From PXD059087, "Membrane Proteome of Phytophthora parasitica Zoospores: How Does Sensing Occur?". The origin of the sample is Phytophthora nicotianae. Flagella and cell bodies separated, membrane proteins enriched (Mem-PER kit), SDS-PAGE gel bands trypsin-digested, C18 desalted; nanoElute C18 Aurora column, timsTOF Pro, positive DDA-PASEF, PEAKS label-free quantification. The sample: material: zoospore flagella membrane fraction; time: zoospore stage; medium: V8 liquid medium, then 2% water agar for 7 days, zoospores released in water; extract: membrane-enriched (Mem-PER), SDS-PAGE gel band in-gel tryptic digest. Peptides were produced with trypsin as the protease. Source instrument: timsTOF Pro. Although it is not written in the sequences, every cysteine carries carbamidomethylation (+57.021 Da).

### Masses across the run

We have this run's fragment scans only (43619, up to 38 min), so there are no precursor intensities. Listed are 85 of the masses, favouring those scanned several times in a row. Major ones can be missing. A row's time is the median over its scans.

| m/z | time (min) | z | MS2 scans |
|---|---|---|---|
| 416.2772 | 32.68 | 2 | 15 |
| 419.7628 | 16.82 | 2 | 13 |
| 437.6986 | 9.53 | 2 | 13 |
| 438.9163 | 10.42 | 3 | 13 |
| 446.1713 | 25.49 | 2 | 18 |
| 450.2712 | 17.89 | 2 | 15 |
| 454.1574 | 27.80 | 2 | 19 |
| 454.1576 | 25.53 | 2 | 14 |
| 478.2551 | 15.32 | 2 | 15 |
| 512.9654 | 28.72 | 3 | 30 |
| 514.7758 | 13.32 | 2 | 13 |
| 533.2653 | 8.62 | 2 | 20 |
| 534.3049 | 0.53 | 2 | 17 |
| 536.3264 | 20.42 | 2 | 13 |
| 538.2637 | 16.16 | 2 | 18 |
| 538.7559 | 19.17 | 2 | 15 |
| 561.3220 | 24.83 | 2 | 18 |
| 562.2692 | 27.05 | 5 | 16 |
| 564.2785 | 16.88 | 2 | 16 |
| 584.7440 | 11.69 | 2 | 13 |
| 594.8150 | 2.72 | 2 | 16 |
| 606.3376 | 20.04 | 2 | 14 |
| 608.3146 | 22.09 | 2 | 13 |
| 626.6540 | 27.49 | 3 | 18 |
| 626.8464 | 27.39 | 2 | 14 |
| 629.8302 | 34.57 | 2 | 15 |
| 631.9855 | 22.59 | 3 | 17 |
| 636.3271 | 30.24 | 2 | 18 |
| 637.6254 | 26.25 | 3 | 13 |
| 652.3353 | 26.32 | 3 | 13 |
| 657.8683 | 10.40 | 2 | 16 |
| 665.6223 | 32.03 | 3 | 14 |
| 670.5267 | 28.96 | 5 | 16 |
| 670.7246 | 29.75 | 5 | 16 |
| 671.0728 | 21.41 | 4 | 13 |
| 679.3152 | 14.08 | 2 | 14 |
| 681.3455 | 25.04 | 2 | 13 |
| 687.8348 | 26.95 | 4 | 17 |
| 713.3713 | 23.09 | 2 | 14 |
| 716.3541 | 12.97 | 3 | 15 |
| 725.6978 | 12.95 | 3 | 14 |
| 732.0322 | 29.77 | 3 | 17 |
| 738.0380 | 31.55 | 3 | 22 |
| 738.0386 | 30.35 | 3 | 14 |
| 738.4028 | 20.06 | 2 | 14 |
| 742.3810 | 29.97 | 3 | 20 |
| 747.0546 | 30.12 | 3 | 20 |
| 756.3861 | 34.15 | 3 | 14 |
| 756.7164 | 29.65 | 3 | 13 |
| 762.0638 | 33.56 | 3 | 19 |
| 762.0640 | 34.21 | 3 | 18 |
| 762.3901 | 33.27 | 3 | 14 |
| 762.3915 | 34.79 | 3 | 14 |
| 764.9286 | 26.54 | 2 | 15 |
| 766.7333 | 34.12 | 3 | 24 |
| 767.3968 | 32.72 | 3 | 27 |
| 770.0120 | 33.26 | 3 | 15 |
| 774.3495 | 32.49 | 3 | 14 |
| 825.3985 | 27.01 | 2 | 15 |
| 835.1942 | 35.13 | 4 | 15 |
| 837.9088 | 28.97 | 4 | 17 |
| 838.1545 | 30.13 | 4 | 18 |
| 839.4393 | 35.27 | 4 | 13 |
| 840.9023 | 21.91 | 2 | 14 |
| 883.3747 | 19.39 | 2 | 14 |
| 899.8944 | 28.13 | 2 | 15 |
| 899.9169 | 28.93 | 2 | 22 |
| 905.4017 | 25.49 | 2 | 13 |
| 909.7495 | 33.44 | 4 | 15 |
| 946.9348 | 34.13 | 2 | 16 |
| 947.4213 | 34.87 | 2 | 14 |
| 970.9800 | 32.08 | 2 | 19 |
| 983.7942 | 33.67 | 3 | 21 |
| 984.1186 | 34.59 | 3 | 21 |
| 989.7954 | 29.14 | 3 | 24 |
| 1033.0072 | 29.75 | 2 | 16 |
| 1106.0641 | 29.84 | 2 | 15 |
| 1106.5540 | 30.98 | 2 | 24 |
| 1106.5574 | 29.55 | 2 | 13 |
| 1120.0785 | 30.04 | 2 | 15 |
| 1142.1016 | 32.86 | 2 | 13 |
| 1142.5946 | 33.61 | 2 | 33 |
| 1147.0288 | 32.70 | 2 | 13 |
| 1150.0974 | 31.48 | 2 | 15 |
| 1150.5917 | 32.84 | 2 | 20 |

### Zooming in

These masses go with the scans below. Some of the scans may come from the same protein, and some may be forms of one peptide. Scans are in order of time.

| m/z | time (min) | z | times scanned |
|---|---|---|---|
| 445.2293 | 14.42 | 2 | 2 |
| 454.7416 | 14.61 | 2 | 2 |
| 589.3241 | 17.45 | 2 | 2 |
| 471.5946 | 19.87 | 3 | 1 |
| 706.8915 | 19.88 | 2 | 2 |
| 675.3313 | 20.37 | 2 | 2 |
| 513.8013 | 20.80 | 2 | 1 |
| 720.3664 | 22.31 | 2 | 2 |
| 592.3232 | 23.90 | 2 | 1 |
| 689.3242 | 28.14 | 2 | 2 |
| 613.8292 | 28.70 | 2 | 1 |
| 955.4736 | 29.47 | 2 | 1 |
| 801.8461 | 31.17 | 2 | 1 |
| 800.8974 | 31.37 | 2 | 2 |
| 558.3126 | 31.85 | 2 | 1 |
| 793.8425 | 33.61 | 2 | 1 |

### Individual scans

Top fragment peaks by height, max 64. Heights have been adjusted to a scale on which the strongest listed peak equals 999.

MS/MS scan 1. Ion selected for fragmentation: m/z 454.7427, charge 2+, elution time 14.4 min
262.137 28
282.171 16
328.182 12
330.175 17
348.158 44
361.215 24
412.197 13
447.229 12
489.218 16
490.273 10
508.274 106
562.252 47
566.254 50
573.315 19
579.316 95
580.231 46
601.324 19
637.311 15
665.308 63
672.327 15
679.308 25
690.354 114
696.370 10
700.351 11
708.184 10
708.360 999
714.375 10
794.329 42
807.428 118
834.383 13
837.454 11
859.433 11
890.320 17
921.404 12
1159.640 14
Marked peaks: 262.137 = y2; 361.215 = y3; 508.274 = y4; 579.316 = y5; 708.360 = y6; 807.428 = y7; 490.273 = y4-H2O; 690.354 = y6-H2O; 348.158 = EAF internal; 447.229 = VEAF internal
Peptide call: TVEAFVDK (prob. 99%)
Source protein: Disulfide-isomerase 5-4 protein (AM587_10016182, A0A0W8B5L3)

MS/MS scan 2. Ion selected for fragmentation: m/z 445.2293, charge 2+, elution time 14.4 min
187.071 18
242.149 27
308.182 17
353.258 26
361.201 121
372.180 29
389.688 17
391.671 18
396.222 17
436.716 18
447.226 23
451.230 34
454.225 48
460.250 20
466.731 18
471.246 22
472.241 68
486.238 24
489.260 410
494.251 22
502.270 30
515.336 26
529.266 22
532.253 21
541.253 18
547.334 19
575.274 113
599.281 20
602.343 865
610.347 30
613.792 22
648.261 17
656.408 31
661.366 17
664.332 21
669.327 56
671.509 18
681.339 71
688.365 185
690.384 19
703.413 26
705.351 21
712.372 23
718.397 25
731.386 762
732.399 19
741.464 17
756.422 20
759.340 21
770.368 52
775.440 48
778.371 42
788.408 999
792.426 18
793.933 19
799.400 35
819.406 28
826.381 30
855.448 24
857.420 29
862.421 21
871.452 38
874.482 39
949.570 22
Marked peaks: 361.201 = y2; 489.260 = y3; 602.343 = y4; 731.386 = y5; 788.408 = y6; 529.266 = b5; 471.246 = y3-H2O; 436.716 = parent-NH3++; 187.071 = GE internal; 242.149 = IQ internal
Peptide call: TGEIQWR (prob. 99%)
Source protein: ER membrane protein complex subunit 1 (AM587_10009623, A0A0W8DRS3)

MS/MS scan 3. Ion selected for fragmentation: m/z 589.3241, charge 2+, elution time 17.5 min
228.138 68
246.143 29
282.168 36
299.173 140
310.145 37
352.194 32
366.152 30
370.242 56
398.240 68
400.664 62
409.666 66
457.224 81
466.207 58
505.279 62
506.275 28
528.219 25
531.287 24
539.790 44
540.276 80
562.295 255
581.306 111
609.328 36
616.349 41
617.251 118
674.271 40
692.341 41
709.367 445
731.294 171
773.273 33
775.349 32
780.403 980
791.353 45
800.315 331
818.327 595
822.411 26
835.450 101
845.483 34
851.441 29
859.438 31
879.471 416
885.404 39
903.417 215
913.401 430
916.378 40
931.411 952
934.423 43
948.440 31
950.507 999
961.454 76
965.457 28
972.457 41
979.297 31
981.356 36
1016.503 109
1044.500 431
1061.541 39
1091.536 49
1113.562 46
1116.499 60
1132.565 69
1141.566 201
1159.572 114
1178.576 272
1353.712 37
Marked peaks: 505.279 = y5; 562.295 = y6; 709.367 = y7; 780.403 = y8; 879.471 = y9; 950.507 = y10; 539.790 = y11++; 228.138 = b2; 299.173 = b3; 398.240 = b4; 616.349 = b6; 692.341 = y7-NH3; 1061.541 = y11-NH3
Peptide call: VQAVAFGGSVSR (prob. 99%)
Source protein: ER membrane protein complex subunit 1 (AM587_10009623, A0A0W8DRS3)

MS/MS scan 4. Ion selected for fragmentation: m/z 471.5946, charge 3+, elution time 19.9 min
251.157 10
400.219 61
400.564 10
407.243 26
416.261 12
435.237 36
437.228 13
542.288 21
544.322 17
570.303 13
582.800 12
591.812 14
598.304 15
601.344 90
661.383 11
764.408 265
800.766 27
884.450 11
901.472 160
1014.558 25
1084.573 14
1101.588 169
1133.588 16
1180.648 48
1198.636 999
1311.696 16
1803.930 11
Marked peaks: 416.261 = y3; 544.322 = y4; 601.344 = y5; 764.408 = y6; 901.472 = y7; 1014.558 = y8; 1101.588 = y9; 1198.636 = y10; 400.219 = y10+++; 1311.696 = y11; 435.237 = b8++; 884.450 = y7-NH3; 1084.573 = y9-NH3; 542.288 = y9-H2O++; 598.304 = PSLHY internal
Peptide call: TLPSLHYGQQLR (prob. 99%)
Source protein: Disulfide-isomerase 5-4 protein (AM587_10016182, A0A0W8B5L3)

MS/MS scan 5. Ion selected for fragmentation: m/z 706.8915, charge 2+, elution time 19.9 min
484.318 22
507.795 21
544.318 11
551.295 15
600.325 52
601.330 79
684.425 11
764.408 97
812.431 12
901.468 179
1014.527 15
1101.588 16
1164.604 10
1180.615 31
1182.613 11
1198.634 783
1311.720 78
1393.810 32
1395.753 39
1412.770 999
Same neutral mass as scan 4, in a different charge state and at about the same time. Recurring here: scan 4's y4, y6, y7, y9, y10 and y11.
Marked peaks: 544.318 = y4; 764.408 = y6; 901.468 = y7; 1101.588 = y9; 551.295 = y9++; 1198.634 = y10; 1311.720 = y11; 812.431 = b7; 1180.615 = y10-H2O; 1412.770 = parent
Peptide call: TLPSLHYGQQLR (prob. 99%)
Source protein: Disulfide-isomerase 5-4 protein (AM587_10016182, A0A0W8B5L3)

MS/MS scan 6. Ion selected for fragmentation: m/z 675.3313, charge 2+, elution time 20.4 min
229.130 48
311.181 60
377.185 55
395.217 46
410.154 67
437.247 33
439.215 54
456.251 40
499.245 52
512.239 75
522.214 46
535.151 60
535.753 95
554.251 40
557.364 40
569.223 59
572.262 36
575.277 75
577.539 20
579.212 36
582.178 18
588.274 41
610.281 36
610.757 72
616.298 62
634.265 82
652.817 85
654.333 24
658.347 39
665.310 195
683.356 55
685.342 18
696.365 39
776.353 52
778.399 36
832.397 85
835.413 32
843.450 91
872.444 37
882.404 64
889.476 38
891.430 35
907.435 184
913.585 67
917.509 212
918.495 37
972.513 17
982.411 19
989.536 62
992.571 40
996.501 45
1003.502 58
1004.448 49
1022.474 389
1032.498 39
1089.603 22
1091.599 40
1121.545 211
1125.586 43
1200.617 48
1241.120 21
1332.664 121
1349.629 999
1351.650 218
Marked peaks: 665.310 = y6; 778.399 = y7; 907.435 = y8; 1022.474 = y9; 1121.545 = y10; 572.262 = b5; 685.342 = b6; 1004.448 = y9-H2O; 610.281 = y11-NH3++; 554.251 = b5-H2O
Peptide call: LDVDELNDTTSK (prob. 90%)
Source protein: Thioredoxin (AM587_10017657, A0A0W8C7H2)

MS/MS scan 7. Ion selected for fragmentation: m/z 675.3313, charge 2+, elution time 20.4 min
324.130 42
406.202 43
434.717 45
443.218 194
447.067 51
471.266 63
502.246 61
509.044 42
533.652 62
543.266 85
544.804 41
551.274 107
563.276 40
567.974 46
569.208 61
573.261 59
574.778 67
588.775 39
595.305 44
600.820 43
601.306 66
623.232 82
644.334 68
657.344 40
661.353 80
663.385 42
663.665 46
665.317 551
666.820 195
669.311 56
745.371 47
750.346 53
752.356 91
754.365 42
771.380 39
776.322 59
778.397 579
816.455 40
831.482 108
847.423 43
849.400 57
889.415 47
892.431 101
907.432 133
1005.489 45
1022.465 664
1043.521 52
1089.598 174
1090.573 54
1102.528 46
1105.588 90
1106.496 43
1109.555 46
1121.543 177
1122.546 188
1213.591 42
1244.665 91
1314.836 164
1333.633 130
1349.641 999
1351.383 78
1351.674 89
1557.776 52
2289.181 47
The same precursor as scan 6 and at about the same time. The peaks in common include that scan's y6, y7, y8, y9 and y10.
Marked peaks: 551.274 = y5; 665.317 = y6; 778.397 = y7; 907.432 = y8; 1022.465 = y9; 1121.543 = y10; 443.218 = b4; 666.820 = parent-NH3++; 1122.546 = y10 M+1
Peptide call: LDVDELNDTTSK (prob. 99%)
Source protein: Thioredoxin (AM587_10017657, A0A0W8C7H2)

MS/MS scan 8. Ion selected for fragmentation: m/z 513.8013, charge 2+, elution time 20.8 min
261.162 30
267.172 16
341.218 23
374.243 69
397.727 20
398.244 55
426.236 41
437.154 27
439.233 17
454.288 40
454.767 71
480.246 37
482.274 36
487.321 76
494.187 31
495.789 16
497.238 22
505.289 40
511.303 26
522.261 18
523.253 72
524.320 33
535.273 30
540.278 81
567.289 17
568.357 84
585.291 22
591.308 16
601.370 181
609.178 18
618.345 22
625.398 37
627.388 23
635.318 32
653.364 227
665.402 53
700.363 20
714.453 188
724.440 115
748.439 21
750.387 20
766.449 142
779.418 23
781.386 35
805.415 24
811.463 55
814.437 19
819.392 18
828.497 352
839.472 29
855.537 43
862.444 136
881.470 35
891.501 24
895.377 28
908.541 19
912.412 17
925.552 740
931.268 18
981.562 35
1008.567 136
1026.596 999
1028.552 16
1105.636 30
Marked peaks: 374.243 = y3; 487.321 = y4; 601.370 = y5; 714.453 = y6; 828.497 = y7; 925.552 = y8; 426.236 = b4; 540.278 = b5; 653.364 = b6; 766.449 = b7; 811.463 = y7-NH3; 454.767 = y8-NH3++; 523.253 = b5-NH3; 748.439 = b7-H2O; 398.244 = a4; 505.289 = parent-NH3++; 1026.596 = parent; 341.218 = LNI internal; 439.233 = PNLN internal; 665.402 = PNLNII internal
Peptide call: TPNLNIINK (prob. 99%)
Source protein: Thioredoxin (AM587_10017657, A0A0W8C7H2)

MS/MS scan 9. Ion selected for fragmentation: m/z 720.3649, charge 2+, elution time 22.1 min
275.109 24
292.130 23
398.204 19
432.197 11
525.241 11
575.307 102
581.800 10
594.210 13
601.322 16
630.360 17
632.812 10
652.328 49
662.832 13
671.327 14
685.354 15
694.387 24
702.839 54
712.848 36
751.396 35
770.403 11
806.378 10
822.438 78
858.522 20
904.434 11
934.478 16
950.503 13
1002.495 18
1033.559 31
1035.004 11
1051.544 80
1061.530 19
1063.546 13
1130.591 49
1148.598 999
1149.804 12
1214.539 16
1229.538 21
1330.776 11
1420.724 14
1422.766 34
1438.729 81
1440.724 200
Marked peaks: 652.328 = y5; 751.396 = y6; 822.438 = y7; 950.503 = y8; 1051.544 = y9; 1148.598 = y10; 292.130 = b2; 1130.591 = y10-H2O; 398.204 = PTQA internal
Peptide call: YQPTQAVQDYVK (prob. 99%)
Source protein: Heme oxygenase 2 (AM587_10003109, A0A0W8CP57)

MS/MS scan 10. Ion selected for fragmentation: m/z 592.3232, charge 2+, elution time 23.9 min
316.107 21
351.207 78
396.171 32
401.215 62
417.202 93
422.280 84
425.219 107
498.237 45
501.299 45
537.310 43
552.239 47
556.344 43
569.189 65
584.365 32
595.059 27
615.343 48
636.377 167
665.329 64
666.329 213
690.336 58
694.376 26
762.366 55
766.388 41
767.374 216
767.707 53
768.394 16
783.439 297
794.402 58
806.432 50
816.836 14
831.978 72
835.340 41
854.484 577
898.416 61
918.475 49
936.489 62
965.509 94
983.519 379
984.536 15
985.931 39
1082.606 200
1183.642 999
Against scan 1, this peptide measures about 275.16 Da heavier. Shifted by that mass: that scan's y2 to 537.310 (y4 here), y3 to 636.377 (y5 here), y4 to 783.439 (y6 here), y5 to 854.484 (y7 here), y6 to 983.519 (y8 here).
Marked peaks: 422.280 = y3; 537.310 = y4; 636.377 = y5; 783.439 = y6; 854.484 = y7; 983.519 = y8; 1082.606 = y9; 762.366 = b7; 965.509 = y8-H2O; 1183.642 = parent
Peptide call: TVEAFVDKFK (prob. 99%)
Source protein: Disulfide-isomerase 5-4 protein (AM587_10016182, A0A0W8B5L3)

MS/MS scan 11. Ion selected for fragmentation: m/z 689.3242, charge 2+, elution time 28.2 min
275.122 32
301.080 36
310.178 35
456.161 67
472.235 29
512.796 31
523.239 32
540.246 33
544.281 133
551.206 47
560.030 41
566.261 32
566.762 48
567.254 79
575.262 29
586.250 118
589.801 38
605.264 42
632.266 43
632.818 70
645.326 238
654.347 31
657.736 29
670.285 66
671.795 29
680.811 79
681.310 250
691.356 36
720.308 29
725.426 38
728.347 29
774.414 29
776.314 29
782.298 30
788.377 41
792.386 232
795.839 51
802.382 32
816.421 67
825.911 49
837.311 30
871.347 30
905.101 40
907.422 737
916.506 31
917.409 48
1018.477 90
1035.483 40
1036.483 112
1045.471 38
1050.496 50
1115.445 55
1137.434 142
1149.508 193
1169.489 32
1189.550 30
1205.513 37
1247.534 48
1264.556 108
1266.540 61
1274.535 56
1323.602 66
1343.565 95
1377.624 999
Marked peaks: 310.178 = y2; 544.281 = y4; 645.326 = y5; 792.386 = y6; 907.422 = y7; 1035.483 = y8; 1149.508 = y9; 575.262 = y9++; 1264.556 = y10; 586.250 = b5; 566.261 = y9-H2O++; 566.762 = y9-NH3++; 1247.534 = y10-NH3; 680.811 = parent-NH3++
Peptide call: LDNQDFTSFYK (prob. 99%)
Source protein: Disulfide-isomerase 5-4 protein (AM587_10016182, A0A0W8B5L3)

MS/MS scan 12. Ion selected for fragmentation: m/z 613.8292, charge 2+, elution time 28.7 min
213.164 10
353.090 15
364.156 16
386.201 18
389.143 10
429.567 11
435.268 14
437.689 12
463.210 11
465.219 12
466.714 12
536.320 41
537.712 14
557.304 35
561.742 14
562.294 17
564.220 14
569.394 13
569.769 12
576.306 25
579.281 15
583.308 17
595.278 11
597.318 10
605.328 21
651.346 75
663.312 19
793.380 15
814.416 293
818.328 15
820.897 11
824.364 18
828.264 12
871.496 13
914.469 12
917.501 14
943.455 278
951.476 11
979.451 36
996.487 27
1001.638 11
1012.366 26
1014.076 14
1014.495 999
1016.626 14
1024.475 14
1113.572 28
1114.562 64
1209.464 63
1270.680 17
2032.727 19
Marked peaks: 435.268 = y3; 536.320 = y4; 651.346 = y5; 814.416 = y6; 943.455 = y7; 1014.495 = y8; 1113.572 = y9; 213.164 = b2; 576.306 = b5; 996.487 = y8-H2O
Peptide call: IVAEYDTFIR (prob. 99%)
Source protein: choline-phosphate cytidylyltransferase (AM588_10009295, A0A0W8DKR6)

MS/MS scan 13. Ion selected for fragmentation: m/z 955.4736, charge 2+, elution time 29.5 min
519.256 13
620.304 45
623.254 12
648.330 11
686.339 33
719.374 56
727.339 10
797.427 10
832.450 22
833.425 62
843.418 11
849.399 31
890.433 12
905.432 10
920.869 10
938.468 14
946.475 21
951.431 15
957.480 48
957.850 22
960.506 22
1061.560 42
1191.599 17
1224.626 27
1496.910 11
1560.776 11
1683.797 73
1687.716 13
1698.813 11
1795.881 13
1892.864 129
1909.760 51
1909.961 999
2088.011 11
Marked peaks: 519.256 = y5; 620.304 = y6; 719.374 = y7; 832.450 = y8; 960.506 = y9; 1061.560 = y10; 1224.626 = y11; 648.330 = y12++; 1683.797 = y16; 686.339 = b7; 849.399 = b8; 1191.599 = b11; 890.433 = y17-NH3++; 946.475 = parent-H2O++; 1909.961 = parent
Peptide call: IIGSDEAYTQIVTEGTGR (prob. 90%)
Source protein: Thioredoxin (AM587_10017657, A0A0W8C7H2)

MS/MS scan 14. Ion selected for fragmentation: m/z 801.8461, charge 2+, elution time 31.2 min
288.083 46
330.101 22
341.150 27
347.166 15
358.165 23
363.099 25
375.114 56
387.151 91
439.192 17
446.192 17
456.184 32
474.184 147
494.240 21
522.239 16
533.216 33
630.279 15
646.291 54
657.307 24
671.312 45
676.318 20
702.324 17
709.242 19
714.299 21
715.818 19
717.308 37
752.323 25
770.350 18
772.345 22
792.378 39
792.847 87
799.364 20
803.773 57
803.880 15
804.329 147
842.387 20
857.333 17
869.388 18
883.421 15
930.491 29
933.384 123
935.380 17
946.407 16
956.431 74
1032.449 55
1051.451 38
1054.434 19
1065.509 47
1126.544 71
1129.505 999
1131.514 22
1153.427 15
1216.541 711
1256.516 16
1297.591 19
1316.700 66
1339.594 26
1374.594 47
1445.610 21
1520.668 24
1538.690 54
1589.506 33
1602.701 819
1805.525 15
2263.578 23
Marked peaks: 347.166 = y3; 494.240 = y4; 657.307 = y5; 804.329 = y6; 933.384 = y7; 1032.449 = y8; 1129.505 = y9; 1216.541 = y10; 715.818 = y12++; 288.083 = b3; 387.151 = b4; 474.184 = b5; 1256.516 = b11; 1065.509 = y9-CH4SO; 1297.591 = y11-H2O; 446.192 = a5; 792.847 = parent-H2O++
Peptide call: DGDVSPVEM[Oxidation]YFGDR (prob. 99%)
Source protein: Disulfide-isomerase 5-4 protein (AM587_10016182, A0A0W8B5L3)

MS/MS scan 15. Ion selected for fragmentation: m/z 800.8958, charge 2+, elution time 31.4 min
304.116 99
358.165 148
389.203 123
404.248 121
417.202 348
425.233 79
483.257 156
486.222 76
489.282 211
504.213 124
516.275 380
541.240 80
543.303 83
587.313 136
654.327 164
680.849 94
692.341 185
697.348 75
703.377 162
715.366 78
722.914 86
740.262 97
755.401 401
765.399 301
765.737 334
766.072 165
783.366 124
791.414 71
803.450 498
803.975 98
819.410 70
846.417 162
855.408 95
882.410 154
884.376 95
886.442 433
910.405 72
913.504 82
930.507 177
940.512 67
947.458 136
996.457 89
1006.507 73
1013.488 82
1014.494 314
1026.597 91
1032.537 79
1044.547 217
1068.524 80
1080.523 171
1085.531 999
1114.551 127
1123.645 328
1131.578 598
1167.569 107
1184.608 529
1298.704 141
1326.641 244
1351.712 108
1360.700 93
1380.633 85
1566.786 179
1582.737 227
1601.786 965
Marked peaks: 404.248 = y4; 755.401 = y7; 886.442 = y8; 1014.494 = y9; 1085.531 = y10; 1184.608 = y11; 304.116 = b3; 417.202 = b4; 516.275 = b5; 587.313 = b6; 715.366 = b7; 846.417 = b8; 947.458 = b9; 1068.524 = y10-NH3; 1167.569 = y11-NH3; 697.348 = b7-H2O; 1380.633 = b13-NH3
Peptide call: STDIVAQMTSYTVGK (prob. 99%)
Source protein: ER membrane protein complex subunit 1 (AM587_10009623, A0A0W8DRS3)
Probable second peptide in the scan: EIDISNQVDVSNLR/2 at m/z 801.41, with 358.165 = b3; 489.282 = y4; 703.377 = y6; 930.507 = y8; 1044.547 = y9; 1131.578 = y10

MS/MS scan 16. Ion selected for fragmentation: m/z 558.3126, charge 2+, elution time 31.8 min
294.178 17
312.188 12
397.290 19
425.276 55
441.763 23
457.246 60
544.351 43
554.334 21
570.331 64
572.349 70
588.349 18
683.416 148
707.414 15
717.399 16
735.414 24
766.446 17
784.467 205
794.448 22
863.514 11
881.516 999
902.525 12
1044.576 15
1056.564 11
Marked peaks: 457.246 = y3; 570.331 = y4; 683.416 = y5; 784.467 = y6; 881.516 = y7; 1044.576 = y8; 766.446 = y6-H2O; 863.514 = y7-H2O; 425.276 = PTIL internal; 572.349 = PTILF internal; 735.414 = PTILFY internal
Peptide call: AYPTILFYK (prob. 99%)
Source protein: Disulfide-isomerase 5-4 protein (AM587_10016182, A0A0W8B5L3)

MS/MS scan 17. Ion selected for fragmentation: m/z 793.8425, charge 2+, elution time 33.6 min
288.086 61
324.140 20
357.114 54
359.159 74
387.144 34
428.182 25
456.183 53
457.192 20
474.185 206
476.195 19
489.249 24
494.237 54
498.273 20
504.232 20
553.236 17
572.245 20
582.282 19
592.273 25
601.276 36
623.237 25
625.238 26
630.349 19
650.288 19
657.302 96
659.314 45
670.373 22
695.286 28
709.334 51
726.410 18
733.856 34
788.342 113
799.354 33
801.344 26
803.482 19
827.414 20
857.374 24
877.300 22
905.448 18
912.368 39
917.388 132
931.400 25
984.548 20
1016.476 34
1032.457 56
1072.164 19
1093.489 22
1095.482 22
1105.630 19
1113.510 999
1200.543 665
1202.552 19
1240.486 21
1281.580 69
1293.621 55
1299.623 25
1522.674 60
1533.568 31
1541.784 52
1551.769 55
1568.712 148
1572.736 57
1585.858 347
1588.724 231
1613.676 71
Relative to scan 14, the neutral mass is about 16.01 Da lighter. Recurring here: that scan's b3, b5, y4 and y5. Moved by the same mass: scan 14's y7 to 917.388, y9 to 1113.510, y10 to 1200.543.
Marked peaks: 494.237 = y4; 657.302 = y5; 788.342 = y6; 917.388 = y7; 1016.476 = y8; 1113.510 = y9; 1200.543 = y10; 1299.623 = y11; 288.086 = b3; 474.185 = b5; 799.354 = b8; 1095.482 = y9-H2O; 592.273 = y10-NH3++; 1281.580 = y11-H2O; 456.183 = b5-H2O; 553.236 = b6-H2O; 912.368 = b9-H2O; 359.159 = GDVS internal
Peptide call: DGDVSPVEMYFGDR (prob. 99%)
Source protein: Disulfide-isomerase 5-4 protein (AM587_10016182, A0A0W8B5L3)

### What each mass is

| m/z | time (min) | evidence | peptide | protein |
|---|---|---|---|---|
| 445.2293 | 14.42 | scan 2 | TGEIQWR | ER membrane protein complex subunit 1 (A0A0W8DRS3) |
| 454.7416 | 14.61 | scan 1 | TVEAFVDK | Disulfide-isomerase 5-4 protein (A0A0W8B5L3) |
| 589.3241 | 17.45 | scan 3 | VQAVAFGGSVSR | ER membrane protein complex subunit 1 (A0A0W8DRS3) |
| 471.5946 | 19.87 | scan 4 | TLPSLHYGQQLR | Disulfide-isomerase 5-4 protein (A0A0W8B5L3) |
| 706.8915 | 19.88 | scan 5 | TLPSLHYGQQLR | Disulfide-isomerase 5-4 protein (A0A0W8B5L3) |
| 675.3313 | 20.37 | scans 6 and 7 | LDVDELNDTTSK | Thioredoxin (A0A0W8C7H2) |
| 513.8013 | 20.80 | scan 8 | TPNLNIINK | Thioredoxin (A0A0W8C7H2) |
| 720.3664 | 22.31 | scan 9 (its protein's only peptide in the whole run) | YQPTQAVQDYVK | Heme oxygenase 2 (A0A0W8CP57) (rests on one peptide) |
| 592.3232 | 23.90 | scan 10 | TVEAFVDKFK | Disulfide-isomerase 5-4 protein (A0A0W8B5L3) |
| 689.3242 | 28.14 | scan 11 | LDNQDFTSFYK | Disulfide-isomerase 5-4 protein (A0A0W8B5L3) |
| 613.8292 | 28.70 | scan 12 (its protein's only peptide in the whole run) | IVAEYDTFIR | choline-phosphate cytidylyltransferase (A0A0W8DKR6) (rests on one peptide) |
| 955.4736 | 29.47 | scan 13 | IIGSDEAYTQIVTEGTGR | Thioredoxin (A0A0W8C7H2) |
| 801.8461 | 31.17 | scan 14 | DGDVSPVEM[Oxidation]YFGDR | Disulfide-isomerase 5-4 protein (A0A0W8B5L3) |
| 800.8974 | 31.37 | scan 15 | STDIVAQMTSYTVGK | ER membrane protein complex subunit 1 (A0A0W8DRS3) |
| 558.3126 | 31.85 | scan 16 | AYPTILFYK | Disulfide-isomerase 5-4 protein (A0A0W8B5L3) |
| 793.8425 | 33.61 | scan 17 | DGDVSPVEMYFGDR | Disulfide-isomerase 5-4 protein (A0A0W8B5L3) |

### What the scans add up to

- Scans 1, 4, 5, 10, 11, 14, 16 and 17: 6 peptides of Disulfide-isomerase 5-4 protein (AM587_10016182, A0A0W8B5L3). These scans cover residues 186-197, 217-249 and 358-368 of its 1499 residues.
- Scans 2, 3 and 15: 3 peptides of ER membrane protein complex subunit 1 (AM587_10009623, A0A0W8DRS3). These scans cover residues 144-155, 187-193 and 453-467 of its 1099 residues.
- Scans 6, 7, 8 and 13: 3 peptides of Thioredoxin (AM587_10017657, A0A0W8C7H2). These scans cover residues 31-48, 84-95 and 705-713 of its 811 residues.